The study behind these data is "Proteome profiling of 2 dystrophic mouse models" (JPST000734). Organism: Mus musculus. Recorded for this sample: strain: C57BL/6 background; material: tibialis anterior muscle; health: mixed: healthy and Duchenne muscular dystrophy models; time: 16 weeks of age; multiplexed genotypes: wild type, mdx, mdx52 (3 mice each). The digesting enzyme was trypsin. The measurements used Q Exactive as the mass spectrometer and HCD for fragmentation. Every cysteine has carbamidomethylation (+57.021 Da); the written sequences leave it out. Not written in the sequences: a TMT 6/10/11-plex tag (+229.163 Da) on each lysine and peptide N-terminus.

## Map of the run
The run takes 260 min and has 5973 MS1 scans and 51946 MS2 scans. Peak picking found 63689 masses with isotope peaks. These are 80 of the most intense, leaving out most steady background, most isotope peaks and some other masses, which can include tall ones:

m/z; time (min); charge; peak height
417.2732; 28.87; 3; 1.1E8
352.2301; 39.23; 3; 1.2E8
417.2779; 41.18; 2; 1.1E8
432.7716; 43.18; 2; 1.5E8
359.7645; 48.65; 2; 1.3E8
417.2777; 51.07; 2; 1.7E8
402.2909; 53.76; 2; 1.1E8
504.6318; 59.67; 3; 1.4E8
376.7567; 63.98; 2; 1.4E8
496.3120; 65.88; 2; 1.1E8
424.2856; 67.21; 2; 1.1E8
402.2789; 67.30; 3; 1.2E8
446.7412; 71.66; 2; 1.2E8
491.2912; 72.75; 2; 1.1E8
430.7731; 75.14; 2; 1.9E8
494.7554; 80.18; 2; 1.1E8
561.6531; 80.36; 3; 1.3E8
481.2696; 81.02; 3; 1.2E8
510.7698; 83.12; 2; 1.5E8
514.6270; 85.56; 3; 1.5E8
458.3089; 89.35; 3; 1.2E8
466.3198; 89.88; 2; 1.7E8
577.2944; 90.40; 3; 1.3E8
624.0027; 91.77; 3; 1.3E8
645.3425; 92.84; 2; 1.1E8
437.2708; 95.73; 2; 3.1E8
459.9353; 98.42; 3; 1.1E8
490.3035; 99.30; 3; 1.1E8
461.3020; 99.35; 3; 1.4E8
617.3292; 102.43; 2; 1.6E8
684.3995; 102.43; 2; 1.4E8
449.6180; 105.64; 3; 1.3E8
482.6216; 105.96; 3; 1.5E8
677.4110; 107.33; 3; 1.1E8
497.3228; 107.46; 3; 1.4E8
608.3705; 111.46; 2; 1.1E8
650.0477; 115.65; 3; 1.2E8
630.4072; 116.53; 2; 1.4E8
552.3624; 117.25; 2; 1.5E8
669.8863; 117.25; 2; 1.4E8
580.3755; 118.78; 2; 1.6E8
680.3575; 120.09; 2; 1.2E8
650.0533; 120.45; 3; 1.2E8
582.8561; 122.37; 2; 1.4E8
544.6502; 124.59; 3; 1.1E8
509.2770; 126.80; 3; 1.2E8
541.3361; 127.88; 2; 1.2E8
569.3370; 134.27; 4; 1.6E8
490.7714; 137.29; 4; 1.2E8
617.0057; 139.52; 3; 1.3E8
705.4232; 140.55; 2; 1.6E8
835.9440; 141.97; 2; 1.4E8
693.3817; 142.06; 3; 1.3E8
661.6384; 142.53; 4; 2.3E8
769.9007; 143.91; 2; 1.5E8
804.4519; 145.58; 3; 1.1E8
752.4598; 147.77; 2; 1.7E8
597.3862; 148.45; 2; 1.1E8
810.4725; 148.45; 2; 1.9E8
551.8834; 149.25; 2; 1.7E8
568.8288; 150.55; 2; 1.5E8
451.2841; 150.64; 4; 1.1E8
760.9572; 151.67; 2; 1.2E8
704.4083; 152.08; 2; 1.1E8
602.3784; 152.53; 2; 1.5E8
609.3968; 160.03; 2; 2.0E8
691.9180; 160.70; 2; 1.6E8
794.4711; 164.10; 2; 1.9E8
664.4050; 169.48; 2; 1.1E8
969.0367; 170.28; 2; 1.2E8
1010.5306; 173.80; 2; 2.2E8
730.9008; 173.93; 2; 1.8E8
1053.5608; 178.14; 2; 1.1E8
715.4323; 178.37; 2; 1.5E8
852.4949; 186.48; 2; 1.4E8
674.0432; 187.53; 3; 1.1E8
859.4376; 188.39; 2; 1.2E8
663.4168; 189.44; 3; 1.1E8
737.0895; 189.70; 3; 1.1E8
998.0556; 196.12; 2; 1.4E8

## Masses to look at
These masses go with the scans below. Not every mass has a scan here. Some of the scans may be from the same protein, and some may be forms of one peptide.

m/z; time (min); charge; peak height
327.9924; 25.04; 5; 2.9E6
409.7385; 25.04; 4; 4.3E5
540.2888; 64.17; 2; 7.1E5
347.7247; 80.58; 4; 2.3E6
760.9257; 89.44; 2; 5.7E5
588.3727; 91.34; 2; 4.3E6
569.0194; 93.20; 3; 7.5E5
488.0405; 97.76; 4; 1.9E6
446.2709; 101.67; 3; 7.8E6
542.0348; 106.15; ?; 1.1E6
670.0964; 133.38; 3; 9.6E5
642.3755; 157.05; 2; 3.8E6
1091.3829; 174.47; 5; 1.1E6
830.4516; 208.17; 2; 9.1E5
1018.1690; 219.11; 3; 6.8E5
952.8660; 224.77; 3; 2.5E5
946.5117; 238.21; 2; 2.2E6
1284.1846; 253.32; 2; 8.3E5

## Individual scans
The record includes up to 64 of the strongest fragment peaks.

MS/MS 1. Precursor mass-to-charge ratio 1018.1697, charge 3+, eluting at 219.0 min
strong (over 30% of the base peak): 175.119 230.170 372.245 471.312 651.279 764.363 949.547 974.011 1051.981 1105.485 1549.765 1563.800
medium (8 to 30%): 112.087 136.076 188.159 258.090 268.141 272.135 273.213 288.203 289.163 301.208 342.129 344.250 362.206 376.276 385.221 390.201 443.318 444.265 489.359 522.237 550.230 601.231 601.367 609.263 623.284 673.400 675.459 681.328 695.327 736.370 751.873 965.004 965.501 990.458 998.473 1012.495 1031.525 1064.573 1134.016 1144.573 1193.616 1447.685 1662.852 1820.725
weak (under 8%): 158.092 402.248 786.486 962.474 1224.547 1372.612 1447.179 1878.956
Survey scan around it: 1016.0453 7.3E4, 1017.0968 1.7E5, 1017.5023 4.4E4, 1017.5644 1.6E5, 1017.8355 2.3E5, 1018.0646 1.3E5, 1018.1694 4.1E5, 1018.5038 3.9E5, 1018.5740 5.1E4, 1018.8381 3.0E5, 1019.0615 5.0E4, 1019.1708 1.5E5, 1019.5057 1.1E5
Best match: CCTLPEDQRLPCVEDYLSAILNR picked at isotope +1 [90%]
Protein: Albumin (Alb, P07724)
Annotated peaks: 112.087 -> Imm-R-17; 136.076 -> Imm-Y; 158.092 -> y(1)-17; 175.119 -> y(1); 230.170 -> intact tag; 258.090 -> internal-PC; 272.135 -> y(2)-17; 289.163 -> y(2); 342.129 -> internal-PED; 362.206 -> a(1); 385.221 -> y(3)-17; 390.201 -> b(1); 402.248 -> y(3); 522.237 -> a(2); 550.230 -> b(2); 601.231 -> internal-PCVED; 623.284 -> a(3); 651.279 -> b(3); 673.400 -> y(6); 695.327 -> b(9)^2; 736.370 -> a(4); 751.873 -> b(10)^2; 764.363 -> b(4); 786.486 -> y(7); 949.547 -> y(8); 962.474 -> a(6); 965.004 -> y(16)-18^2; 965.501 -> y(16)-17^2; 974.011 -> y(16)^2; 990.458 -> b(6); 1031.525 -> y(17)^2; 1051.981 -> b(15)^2; 1064.573 -> y(9); 1105.485 -> b(7); 1144.573 -> y(19)^2; 1193.616 -> y(10); 1372.612 -> b(9)-17; 1549.765 -> y(13); 1662.852 -> y(14)

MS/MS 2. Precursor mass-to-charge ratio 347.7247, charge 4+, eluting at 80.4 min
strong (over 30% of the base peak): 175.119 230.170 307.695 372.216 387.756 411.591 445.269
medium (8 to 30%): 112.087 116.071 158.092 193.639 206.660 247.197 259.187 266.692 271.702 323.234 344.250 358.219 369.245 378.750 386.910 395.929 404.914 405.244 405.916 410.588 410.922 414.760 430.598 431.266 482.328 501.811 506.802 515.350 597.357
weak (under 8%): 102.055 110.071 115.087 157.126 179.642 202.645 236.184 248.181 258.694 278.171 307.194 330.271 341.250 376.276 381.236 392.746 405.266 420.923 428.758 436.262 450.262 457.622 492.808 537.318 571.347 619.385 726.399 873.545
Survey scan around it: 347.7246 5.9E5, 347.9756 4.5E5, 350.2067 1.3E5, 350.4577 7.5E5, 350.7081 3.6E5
Best match: RLDELKR [99%]
Protein: ATP synthase F(0) complex subunit e, mitochondrial (Atp5me, Q06185) (or a close relative)
Annotated peaks: 102.055 -> Imm-E; 112.087 -> Imm-R-17; 158.092 -> y(1)-17; 175.119 -> y(1); 193.639 -> b(1)^2; 230.170 -> intact tag; 266.692 -> y(2)^2; 307.695 -> b(3)^2; 323.234 -> y(3)^2; 372.216 -> b(4)^2; 378.750 -> y(4)-18^2; 387.756 -> y(4)^2; 428.758 -> b(5)^2; 436.262 -> y(5)-18^2; 445.269 -> y(5)^2; 482.328 -> b(2)-17; 492.808 -> y(6)-18^2; 501.811 -> y(6)^2; 515.350 -> y(2)-17; 597.357 -> b(3)-17; 726.399 -> b(4)-17

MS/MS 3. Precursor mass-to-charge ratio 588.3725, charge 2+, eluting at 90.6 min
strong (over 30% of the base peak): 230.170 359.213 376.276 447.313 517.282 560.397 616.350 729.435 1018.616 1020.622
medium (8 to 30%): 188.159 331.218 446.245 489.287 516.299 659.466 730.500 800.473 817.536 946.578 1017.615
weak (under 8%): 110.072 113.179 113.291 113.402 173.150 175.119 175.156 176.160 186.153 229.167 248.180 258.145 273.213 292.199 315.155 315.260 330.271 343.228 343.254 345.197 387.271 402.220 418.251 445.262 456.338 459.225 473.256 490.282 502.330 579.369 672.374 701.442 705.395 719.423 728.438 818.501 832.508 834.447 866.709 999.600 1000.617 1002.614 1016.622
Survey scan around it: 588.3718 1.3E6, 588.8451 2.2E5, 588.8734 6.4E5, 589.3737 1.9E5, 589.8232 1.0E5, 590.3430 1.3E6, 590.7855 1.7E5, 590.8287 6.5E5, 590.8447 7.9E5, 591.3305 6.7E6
Best match: ESAVIAK [99%]
Protein: Myosin-binding protein C, slow-type (Mybpc1, Q6P6L5)
Annotated peaks: 230.170 -> intact tag; 258.145 -> internal-SAV; 331.218 -> a(1); 359.213 -> b(1); 376.276 -> y(1); 418.251 -> a(2); 446.245 -> b(2); 447.313 -> y(2); 489.287 -> a(3); 490.282 -> a(3)+i; 517.282 -> b(3); 560.397 -> y(3); 579.369 -> parent-18^2; 616.350 -> b(4); 659.466 -> y(4); 701.442 -> a(5); 729.435 -> b(5); 730.500 -> y(5); 800.473 -> b(6); 817.536 -> y(6)

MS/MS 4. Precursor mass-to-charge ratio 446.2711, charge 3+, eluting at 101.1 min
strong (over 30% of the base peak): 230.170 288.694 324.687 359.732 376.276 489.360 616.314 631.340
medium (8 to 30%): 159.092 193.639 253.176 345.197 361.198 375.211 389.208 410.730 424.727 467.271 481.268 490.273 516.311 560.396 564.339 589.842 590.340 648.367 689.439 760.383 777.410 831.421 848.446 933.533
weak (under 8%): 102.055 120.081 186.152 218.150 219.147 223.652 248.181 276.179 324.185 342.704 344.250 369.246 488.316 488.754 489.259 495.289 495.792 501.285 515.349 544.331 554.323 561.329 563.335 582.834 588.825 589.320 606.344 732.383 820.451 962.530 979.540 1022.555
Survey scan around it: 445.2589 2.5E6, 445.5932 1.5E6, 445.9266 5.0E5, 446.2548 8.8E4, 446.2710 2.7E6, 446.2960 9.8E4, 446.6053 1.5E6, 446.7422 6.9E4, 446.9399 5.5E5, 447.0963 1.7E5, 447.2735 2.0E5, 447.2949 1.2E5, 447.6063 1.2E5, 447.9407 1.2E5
Best match: RFDEAIK [80%]
Protein: ATP-dependent 6-phosphofructokinase, muscle type (Pfkm, P47857), if the peptide is right
Annotated peaks: 102.055 -> Imm-E; 120.081 -> Imm-F; 193.639 -> b(1)^2; 230.170 -> intact tag; 324.687 -> b(3)^2; 376.276 -> y(1); 389.208 -> b(4)^2; 424.727 -> b(5)^2; 481.268 -> b(6)^2; 489.360 -> y(2); 516.311 -> b(2)-17; 560.396 -> y(3); 631.340 -> b(3)-17; 648.367 -> b(3); 689.439 -> y(4); 760.383 -> b(4)-17; 777.410 -> b(4); 820.451 -> a(5); 831.421 -> b(5)-17; 848.446 -> b(5); 933.533 -> y(6)-18

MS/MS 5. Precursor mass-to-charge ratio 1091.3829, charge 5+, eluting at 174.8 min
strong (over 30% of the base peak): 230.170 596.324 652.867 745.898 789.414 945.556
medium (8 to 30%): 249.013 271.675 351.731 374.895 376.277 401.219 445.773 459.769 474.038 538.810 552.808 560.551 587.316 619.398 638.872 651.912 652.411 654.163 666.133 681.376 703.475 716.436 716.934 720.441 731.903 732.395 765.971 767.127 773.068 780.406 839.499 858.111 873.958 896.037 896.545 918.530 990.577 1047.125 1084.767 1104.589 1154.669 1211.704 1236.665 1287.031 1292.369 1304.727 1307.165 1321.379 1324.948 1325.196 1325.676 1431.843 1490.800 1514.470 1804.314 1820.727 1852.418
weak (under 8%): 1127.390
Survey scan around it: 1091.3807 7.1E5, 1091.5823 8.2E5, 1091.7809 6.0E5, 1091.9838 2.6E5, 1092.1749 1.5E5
Best match: KDSEWSLGESPAGGEEQDKQNANSQLSTLFVEKPQTGSVK picked at isotope +1 [55%] / KDSEWSLGESPAGGEEQDKQNAN(deam)SQLSTLFVEKPQTGSVK [10%] / KDSEWSLGESPAGGEEQDKQNANSQ(deam)LSTLFVEKPQTGSVK [10%] / KDSEWSLGESPAGGEEQDKQN(deam)ANSQLSTLFVEKPQTGSVK [5%]
Protein: a variant or close relative of Myosin-binding protein C, slow-type (Mybpc1, Q6P6L5), if the peptide is right
Annotated peaks, taking the likeliest candidate: 230.170 -> intact tag; 351.731 -> b(2)^2; 376.277 -> y(1); 459.769 -> b(4)^2; 552.808 -> b(5)^2; 587.316 -> b(6)-18^2; 596.324 -> b(6)^2; 619.398 -> y(4); 651.912 -> y(8)^2; 652.411 -> y(8)^2+i; 652.867 -> b(7)^2; 681.376 -> b(8)^2; 716.436 -> y(9)^2; 716.934 -> y(9)^2+i; 720.441 -> y(5); 745.898 -> b(9)^2; 765.971 -> y(10)^2; 780.406 -> b(10)-18^2; 789.414 -> b(10)^2; 839.499 -> y(11)^2; 896.037 -> y(12)^2; 896.545 -> y(12)^2+i; 918.530 -> b(4); 945.556 -> y(7); 1292.369 -> y(30)^3; 1304.727 -> b(7); 1321.379 -> y(31)^3; 1431.843 -> y(9); 1490.800 -> b(9)

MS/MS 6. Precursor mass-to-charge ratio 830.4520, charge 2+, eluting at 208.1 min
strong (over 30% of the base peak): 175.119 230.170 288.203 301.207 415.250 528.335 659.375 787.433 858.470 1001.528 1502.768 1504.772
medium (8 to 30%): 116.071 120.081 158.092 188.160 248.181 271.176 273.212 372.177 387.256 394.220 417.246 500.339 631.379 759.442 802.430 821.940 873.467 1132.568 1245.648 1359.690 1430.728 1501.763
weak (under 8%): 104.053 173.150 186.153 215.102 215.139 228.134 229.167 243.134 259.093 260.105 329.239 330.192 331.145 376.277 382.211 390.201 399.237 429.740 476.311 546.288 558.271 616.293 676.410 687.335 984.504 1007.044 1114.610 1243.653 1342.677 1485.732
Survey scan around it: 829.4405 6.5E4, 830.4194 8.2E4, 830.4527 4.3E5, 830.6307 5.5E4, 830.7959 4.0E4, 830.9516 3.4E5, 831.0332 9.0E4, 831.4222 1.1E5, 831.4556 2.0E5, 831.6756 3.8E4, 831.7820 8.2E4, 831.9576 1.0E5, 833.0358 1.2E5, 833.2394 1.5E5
Best match: AGTEAQARETQLR [99%]
Protein: Plasmalemma vesicle-associated protein (Plvap, Q91VC4)
Annotated peaks: 158.092 -> y(1)-17; 175.119 -> y(1); 230.170 -> intact tag; 271.176 -> y(2)-17; 273.212 -> a(1); 288.203 -> y(2); 301.207 -> b(1); 399.237 -> y(3)-17; 659.375 -> b(5); 787.433 -> b(6); 802.430 -> y(6); 821.940 -> parent-17^2; 858.470 -> b(7); 873.467 -> y(7); 984.504 -> y(8)-17; 1001.528 -> y(8); 1342.677 -> y(12)-17; 1359.690 -> y(12); 1485.732 -> b(12)

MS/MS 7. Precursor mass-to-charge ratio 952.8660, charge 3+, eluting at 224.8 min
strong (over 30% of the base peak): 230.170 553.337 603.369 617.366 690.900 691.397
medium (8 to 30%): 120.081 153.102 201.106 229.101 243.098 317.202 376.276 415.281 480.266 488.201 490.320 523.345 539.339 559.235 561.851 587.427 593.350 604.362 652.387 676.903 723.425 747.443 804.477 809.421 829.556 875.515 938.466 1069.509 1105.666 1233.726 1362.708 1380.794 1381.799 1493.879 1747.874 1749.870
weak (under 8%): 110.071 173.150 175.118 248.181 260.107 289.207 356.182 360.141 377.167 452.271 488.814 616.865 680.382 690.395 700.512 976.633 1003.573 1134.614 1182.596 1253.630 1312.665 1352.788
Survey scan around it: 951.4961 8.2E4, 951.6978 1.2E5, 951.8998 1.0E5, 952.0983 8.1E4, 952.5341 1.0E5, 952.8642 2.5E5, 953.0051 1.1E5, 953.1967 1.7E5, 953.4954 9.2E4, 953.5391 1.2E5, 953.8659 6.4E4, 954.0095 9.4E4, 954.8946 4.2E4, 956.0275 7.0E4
Best match: no reliable match
Some peaks fit a peptide that may have been co-isolated: KIEFEQFLPMMQAISNNK/3 at m/z 952.53, with 376.276 -> y(1); 490.320 -> y(2); 604.362 -> y(3); 691.397 -> y(4); 700.512 -> b(2); 804.477 -> y(5); 829.556 -> b(3); 875.515 -> y(6); 976.633 -> b(4); 1003.573 -> y(7); 1105.666 -> b(5); 1134.614 -> y(8); 1233.726 -> b(6); 1362.708 -> y(10); 1380.794 -> b(7); 1493.879 -> b(8)

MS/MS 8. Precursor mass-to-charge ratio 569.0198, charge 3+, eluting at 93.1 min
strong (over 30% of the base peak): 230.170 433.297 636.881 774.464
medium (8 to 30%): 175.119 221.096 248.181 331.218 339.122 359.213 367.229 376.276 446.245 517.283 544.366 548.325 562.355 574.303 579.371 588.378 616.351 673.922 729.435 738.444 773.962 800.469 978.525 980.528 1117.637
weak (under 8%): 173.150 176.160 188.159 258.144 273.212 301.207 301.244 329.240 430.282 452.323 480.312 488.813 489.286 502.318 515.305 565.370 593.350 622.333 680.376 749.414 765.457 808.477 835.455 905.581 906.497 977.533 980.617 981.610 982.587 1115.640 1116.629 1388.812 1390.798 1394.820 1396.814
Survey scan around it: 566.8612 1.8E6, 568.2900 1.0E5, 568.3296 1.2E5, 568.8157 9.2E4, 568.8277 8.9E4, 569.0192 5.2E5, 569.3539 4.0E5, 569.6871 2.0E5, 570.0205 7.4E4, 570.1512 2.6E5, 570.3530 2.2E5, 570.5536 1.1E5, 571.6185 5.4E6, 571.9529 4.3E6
Against scan 3, the neutral mass is about 529.31 Da heavier. The peaks in common include scan 3's b(1), b(2), b(3), b(4), b(5), b(6) and y(1).
Best match: ESAVIAKDGK [99%]
Protein: Myosin-binding protein C, slow-type (Mybpc1, Q6P6L5)
Annotated peaks: 230.170 -> intact tag; 258.144 -> internal-SAV; 331.218 -> a(1); 359.213 -> b(1); 376.276 -> y(1); 433.297 -> y(2); 446.245 -> b(2); 488.813 -> y(5)^2; 489.286 -> a(3); 517.283 -> b(3); 548.325 -> y(3); 579.371 -> b(7)^2; 616.351 -> b(4); 636.881 -> b(8)^2; 673.922 -> y(9)^2; 729.435 -> b(5); 800.469 -> b(6); 905.581 -> y(4)

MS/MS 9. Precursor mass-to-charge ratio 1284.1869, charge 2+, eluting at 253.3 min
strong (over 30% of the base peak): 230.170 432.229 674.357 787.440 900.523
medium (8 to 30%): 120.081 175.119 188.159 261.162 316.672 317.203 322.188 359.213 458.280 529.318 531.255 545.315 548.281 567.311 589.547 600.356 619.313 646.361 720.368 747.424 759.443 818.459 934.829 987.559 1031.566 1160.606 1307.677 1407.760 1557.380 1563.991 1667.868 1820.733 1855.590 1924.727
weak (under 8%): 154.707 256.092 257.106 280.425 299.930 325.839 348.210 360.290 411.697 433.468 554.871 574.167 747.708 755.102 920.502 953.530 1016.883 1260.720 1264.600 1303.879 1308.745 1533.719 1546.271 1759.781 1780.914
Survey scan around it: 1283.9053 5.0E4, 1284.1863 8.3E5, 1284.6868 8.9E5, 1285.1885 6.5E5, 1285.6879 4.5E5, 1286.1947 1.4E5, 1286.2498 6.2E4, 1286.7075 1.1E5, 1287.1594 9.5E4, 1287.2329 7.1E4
Best match: SDIEILMEFLLNVTTAPEFR [99%]
Protein: Cytochrome b-c1 complex subunit 2, mitochondrial (Uqcrc2, Q9DB77)
Annotated peaks: 120.081 -> Imm-F; 175.119 -> y(1); 230.170 -> intact tag; 261.162 -> internal-FL; 317.203 -> b(1); 322.188 -> y(2); 432.229 -> b(2); 531.255 -> y(4)-17; 545.315 -> b(3); 548.281 -> y(4); 619.313 -> y(5); 646.361 -> a(4); 674.357 -> b(4); 720.368 -> y(6); 759.443 -> a(5); 787.440 -> b(5); 900.523 -> b(6); 1031.566 -> b(7); 1160.606 -> b(8); 1307.677 -> b(9); 1407.760 -> y(12); 1667.868 -> y(14); 1780.914 -> y(15)

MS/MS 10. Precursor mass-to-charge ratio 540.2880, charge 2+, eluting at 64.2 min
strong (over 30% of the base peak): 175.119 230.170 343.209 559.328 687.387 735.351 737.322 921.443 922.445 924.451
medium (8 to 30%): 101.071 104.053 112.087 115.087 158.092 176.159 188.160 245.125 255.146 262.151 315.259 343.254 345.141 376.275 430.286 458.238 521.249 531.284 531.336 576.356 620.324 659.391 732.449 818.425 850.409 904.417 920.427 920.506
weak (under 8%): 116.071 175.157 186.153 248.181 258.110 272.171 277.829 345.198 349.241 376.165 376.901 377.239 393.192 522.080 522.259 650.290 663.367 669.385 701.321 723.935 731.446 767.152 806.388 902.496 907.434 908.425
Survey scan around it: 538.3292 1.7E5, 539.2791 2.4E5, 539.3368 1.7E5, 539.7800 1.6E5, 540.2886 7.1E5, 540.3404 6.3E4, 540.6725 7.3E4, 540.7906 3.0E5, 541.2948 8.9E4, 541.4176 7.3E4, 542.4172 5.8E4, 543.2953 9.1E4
Best match: LSEQMSR [99%]
Protein: Protein-cysteine N-palmitoyltransferase HHAT-like protein (Hhatl, Q9D1G3)
Annotated peaks: 101.071 -> Imm-Q; 104.053 -> Imm-M; 112.087 -> Imm-R-17; 158.092 -> y(1)-17; 175.119 -> y(1); 230.170 -> intact tag; 245.125 -> y(2)-17; 262.151 -> y(2); 315.259 -> a(1); 343.254 -> b(1); 345.141 -> internal-SEQ; 376.165 -> y(3)-17; 393.192 -> y(3); 430.286 -> b(2); 521.249 -> y(4); 522.259 -> y(4)+i; 531.284 -> parent-18^2; 531.336 -> a(3); 559.328 -> b(3); 650.290 -> y(5); 659.391 -> a(4); 687.387 -> b(4); 737.322 -> y(6); 818.425 -> b(5)

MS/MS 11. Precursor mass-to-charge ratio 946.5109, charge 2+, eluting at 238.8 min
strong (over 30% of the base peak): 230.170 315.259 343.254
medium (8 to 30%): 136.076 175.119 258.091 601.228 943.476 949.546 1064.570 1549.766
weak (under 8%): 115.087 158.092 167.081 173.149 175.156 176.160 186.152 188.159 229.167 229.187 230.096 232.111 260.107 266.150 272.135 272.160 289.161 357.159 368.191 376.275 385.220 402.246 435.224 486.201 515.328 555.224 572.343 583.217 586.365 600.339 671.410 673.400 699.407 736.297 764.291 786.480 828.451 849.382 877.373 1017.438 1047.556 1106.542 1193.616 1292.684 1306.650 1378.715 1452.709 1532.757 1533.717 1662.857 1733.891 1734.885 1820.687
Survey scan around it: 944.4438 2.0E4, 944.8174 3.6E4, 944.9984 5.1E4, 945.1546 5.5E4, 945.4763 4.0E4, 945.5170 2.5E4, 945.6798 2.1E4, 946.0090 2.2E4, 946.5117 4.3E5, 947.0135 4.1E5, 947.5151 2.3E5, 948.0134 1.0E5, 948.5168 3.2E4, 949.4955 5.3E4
Best match: LPCVEDYLSAILNR [99%]
Protein: Albumin (Alb, P07724)
Annotated peaks: 136.076 -> Imm-Y; 158.092 -> y(1)-17; 175.119 -> y(1); 230.096 -> internal-PC-28; 230.170 -> intact tag; 232.111 -> internal-CV-28; 258.091 -> internal-PC; 260.107 -> internal-CV; 272.135 -> y(2)-17; 272.160 -> internal-LSA; 289.161 -> y(2); 315.259 -> a(1); 343.254 -> b(1); 357.159 -> internal-PCV; 385.220 -> y(3)-17; 402.246 -> y(3); 435.224 -> internal-YLSA; 486.201 -> internal-PCVE; 515.328 -> y(4); 572.343 -> a(3); 586.365 -> y(5); 600.339 -> b(3); 601.228 -> internal-PCVED; 671.410 -> a(4); 673.400 -> y(6); 699.407 -> b(4); 764.291 -> internal-PCVEDY; 786.480 -> y(7); 828.451 -> b(5); 943.476 -> b(6); 949.546 -> y(8); 1047.556 -> y(9)-17; 1064.570 -> y(9); 1106.542 -> b(7); 1193.616 -> y(10); 1292.684 -> y(11); 1306.650 -> b(9); 1452.709 -> y(12); 1532.757 -> y(13)-17; 1549.766 -> y(13)

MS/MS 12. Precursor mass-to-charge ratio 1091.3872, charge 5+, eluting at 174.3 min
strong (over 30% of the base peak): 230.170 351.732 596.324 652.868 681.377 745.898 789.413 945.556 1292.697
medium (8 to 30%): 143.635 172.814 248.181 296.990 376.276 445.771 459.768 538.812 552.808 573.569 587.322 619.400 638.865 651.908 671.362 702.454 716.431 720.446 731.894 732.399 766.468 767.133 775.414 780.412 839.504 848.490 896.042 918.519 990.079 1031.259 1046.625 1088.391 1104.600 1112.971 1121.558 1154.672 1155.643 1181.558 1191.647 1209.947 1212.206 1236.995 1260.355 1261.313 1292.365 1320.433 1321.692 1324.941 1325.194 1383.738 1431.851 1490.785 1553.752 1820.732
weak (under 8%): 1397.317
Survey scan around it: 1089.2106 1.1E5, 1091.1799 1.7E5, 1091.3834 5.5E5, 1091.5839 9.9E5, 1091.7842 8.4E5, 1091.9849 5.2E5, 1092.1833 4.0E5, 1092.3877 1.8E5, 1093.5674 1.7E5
Best match: KDSEWSLGESPAGGEEQDKQNANSQLSTLFVEKPQTGSVK picked at isotope +1 [75%] / KDSEWSLGESPAGGEEQ(deam)DKQNANSQLSTLFVEKPQTGSVK [5%]
Protein: a variant or close relative of Myosin-binding protein C, slow-type (Mybpc1, Q6P6L5), if the peptide is right
Annotated peaks, taking the likeliest candidate: 230.170 -> intact tag; 351.732 -> b(2)^2; 376.276 -> y(1); 459.768 -> b(4)^2; 552.808 -> b(5)^2; 587.322 -> b(6)-18^2; 596.324 -> b(6)^2; 619.400 -> y(4); 651.908 -> y(8)^2; 652.868 -> b(7)^2; 681.377 -> b(8)^2; 702.454 -> b(2); 716.431 -> y(9)^2; 720.446 -> y(5); 745.898 -> b(9)^2; 780.412 -> b(10)-18^2; 789.413 -> b(10)^2; 839.504 -> y(11)^2; 896.042 -> y(12)^2; 918.519 -> b(4); 945.556 -> y(7); 990.079 -> y(14)^2; 1031.259 -> y(22)^3; 1046.625 -> y(15)^2; 1104.600 -> b(5); 1191.647 -> b(6); 1292.365 -> y(30)^3; 1292.697 -> y(30)^3+i; 1431.851 -> y(9); 1490.785 -> b(9)

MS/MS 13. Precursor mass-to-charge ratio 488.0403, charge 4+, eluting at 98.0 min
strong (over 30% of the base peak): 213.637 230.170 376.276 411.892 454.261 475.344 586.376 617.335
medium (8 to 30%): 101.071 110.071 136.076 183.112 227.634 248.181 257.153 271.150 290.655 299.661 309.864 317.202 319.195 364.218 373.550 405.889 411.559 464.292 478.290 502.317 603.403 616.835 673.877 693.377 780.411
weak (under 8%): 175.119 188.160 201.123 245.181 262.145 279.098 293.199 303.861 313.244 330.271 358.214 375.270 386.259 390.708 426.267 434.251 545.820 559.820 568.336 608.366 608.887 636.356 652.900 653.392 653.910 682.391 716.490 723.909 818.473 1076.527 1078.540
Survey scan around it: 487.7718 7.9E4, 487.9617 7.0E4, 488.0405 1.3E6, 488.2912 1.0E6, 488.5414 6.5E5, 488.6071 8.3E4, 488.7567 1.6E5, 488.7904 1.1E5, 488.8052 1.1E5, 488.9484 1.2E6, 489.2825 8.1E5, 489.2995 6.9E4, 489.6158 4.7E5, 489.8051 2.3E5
Best match: SHSGKYDLQVK [99%]
Protein: Myosin-binding protein C, slow-type (Mybpc1, Q6P6L5)
Annotated peaks: 101.071 -> Imm-Q; 110.071 -> Imm-H; 136.076 -> Imm-Y; 227.634 -> b(2)^2; 230.170 -> intact tag; 262.145 -> b(3)-18^2; 271.150 -> b(3)^2; 279.098 -> internal-YD; 290.655 -> b(4)-18^2; 299.661 -> b(4)^2; 317.202 -> b(1); 319.195 -> b(5)^3; 373.550 -> b(6)^3; 376.276 -> y(1); 411.892 -> b(7)^3; 426.267 -> a(2); 454.261 -> b(2); 475.344 -> y(2); 478.290 -> b(5)^2; 502.317 -> internal-SGK; 559.820 -> b(6)^2; 586.376 -> y(3)-17; 603.403 -> y(3); 617.335 -> b(7)^2; 636.356 -> internal-KYD; 673.877 -> b(8)^2; 693.377 -> internal-GKYD; 716.490 -> y(4)

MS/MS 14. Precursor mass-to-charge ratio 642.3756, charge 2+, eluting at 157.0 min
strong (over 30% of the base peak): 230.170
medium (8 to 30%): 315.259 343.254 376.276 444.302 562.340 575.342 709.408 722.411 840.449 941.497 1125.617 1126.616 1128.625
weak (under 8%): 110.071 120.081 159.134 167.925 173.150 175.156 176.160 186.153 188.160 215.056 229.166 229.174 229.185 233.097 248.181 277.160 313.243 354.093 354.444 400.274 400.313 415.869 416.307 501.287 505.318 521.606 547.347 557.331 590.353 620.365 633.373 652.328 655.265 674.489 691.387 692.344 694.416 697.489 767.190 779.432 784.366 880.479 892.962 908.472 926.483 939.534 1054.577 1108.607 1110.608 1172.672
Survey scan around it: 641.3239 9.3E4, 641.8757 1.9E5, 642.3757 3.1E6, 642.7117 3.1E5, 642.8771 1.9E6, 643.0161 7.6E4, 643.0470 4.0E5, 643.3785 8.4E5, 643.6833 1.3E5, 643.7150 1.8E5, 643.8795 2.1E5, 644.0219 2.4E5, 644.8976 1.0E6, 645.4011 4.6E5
Best match: LTGFMEK [98%]
Protein: StAR-related lipid transfer protein 8 (Stard8, Q8K031)
Annotated peaks: 120.081 -> Imm-F; 230.170 -> intact tag; 315.259 -> a(1); 343.254 -> b(1); 376.276 -> y(1); 416.307 -> a(2); 444.302 -> b(2); 505.318 -> y(2); 633.373 -> parent-18^2; 779.432 -> b(5); 840.449 -> y(5); 880.479 -> a(6); 908.472 -> b(6); 941.497 -> y(6)

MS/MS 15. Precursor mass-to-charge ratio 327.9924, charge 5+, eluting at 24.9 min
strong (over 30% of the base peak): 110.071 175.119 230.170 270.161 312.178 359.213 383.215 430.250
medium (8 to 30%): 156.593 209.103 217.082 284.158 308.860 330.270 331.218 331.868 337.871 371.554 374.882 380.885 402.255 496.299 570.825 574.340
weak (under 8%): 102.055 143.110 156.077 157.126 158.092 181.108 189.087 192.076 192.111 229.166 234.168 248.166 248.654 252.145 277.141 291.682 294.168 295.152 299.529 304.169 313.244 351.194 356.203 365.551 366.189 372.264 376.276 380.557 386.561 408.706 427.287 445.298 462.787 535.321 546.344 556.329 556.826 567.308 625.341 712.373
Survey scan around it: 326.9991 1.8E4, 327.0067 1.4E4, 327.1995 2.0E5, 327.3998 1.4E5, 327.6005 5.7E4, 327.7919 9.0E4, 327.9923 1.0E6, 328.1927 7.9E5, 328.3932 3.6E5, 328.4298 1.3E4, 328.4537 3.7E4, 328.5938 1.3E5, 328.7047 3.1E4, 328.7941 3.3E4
Best match: EAHKSEIAHR [99%]
Protein: Albumin (Alb, P07724)
Annotated peaks: 102.055 -> Imm-E; 110.071 -> Imm-H; 156.593 -> y(2)^2; 158.092 -> y(1)-17; 175.119 -> y(1); 181.108 -> internal-AH-28; 189.087 -> internal-SE-28; 192.111 -> y(3)^2; 209.103 -> internal-AH; 217.082 -> internal-SE; 230.170 -> intact tag; 248.654 -> y(4)^2; 284.158 -> b(3)^2; 294.168 -> y(2)-18; 295.152 -> y(2)-17; 304.169 -> y(5)-18^2; 308.860 -> b(4)^3; 312.178 -> y(2); 331.218 -> a(1); 337.871 -> b(5)^3; 359.213 -> b(1); 366.189 -> y(3)-17; 380.885 -> b(6)^3; 383.215 -> y(3); 402.255 -> a(2); 427.287 -> internal-KS-18; 430.250 -> b(2); 445.298 -> internal-KS; 462.787 -> b(4)^2; 496.299 -> y(4); 535.321 -> y(7)^2; 556.329 -> internal-KSE-18; 567.308 -> b(3); 570.825 -> b(6)^2; 574.340 -> internal-KSE; 625.341 -> y(5); 712.373 -> y(6)

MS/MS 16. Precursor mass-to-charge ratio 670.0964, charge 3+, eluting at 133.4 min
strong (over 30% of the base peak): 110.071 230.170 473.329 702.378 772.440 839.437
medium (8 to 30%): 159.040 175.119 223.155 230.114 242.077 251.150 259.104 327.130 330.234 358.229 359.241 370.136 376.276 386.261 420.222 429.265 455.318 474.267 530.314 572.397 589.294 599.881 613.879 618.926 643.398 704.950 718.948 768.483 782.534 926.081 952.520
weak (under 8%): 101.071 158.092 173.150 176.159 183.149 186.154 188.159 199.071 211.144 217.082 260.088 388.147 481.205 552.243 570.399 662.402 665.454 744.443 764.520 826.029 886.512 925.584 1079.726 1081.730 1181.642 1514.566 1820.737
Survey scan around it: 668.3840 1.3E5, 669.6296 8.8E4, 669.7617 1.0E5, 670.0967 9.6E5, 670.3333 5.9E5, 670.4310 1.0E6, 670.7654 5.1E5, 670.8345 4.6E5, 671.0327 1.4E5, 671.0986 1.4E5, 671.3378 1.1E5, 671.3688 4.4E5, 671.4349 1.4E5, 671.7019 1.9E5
Best match: QATLEPKPIVPK [99%]
Protein: Junctophilin-2 (Jph2, Q9ET78)
Annotated peaks: 101.071 -> Imm-Q; 230.170 -> intact tag; 330.234 -> a(1); 358.229 -> b(1); 376.276 -> y(1); 429.265 -> b(2); 455.318 -> y(2)-18; 473.329 -> y(2); 530.314 -> b(3); 570.399 -> y(6)^2; 572.397 -> y(3); 613.879 -> b(7)^2; 618.926 -> y(7)^2; 643.398 -> b(4); 662.402 -> b(8)^2; 665.454 -> internal-PKPI; 718.948 -> b(9)^2; 744.443 -> a(5); 764.520 -> internal-PKPIV; 768.483 -> b(10)^2; 772.440 -> b(5); 782.534 -> y(5); 826.029 -> y(11)^2

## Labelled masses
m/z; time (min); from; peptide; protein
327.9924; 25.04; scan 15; EAHKSEIAHR; Alb
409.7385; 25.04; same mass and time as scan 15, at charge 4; EAHKSEIAHR; Alb
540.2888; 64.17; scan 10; LSEQMSR; Hhatl
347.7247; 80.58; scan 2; RLDELKR; Atp5me (or a close relative)
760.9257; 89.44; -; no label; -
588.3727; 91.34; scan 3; ESAVIAK; Mybpc1
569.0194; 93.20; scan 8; ESAVIAKDGK; Mybpc1
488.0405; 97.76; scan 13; SHSGKYDLQVK; Mybpc1
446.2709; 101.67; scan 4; RFDEAIK (uncertain); Pfkm, if the peptide is right
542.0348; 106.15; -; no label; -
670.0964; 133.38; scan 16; QATLEPKPIVPK; Jph2
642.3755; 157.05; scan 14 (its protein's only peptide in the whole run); LTGFMEK; Stard8 (rests on one peptide)
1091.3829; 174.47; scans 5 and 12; KDSEWSLGESPAGGEEQDKQNANSQLSTLFVEKPQTGSVK picked at isotope +1 (uncertain); a variant or close relative of Mybpc1, if the peptide is right
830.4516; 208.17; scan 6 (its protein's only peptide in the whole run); AGTEAQARETQLR; Plvap (rests on one peptide)
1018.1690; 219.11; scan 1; CCTLPEDQRLPCVEDYLSAILNR picked at isotope +1; Alb
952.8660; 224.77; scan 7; no label; -
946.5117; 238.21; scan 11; LPCVEDYLSAILNR; Alb
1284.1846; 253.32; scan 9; SDIEILMEFLLNVTTAPEFR; Uqcrc2

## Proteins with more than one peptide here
- Scans 1, 11 and 15: 3 peptides of Albumin (Alb, P07724). These scans cover residues 25-34 and 461-483 of its 608 residues.
- Scans 3, 8 and 13: 3 peptides of Myosin-binding protein C, slow-type (Mybpc1, Q6P6L5). These scans cover residues 887-897 and 1005-1014 of its 1124 residues. Scans 5 and 12 may belong here too.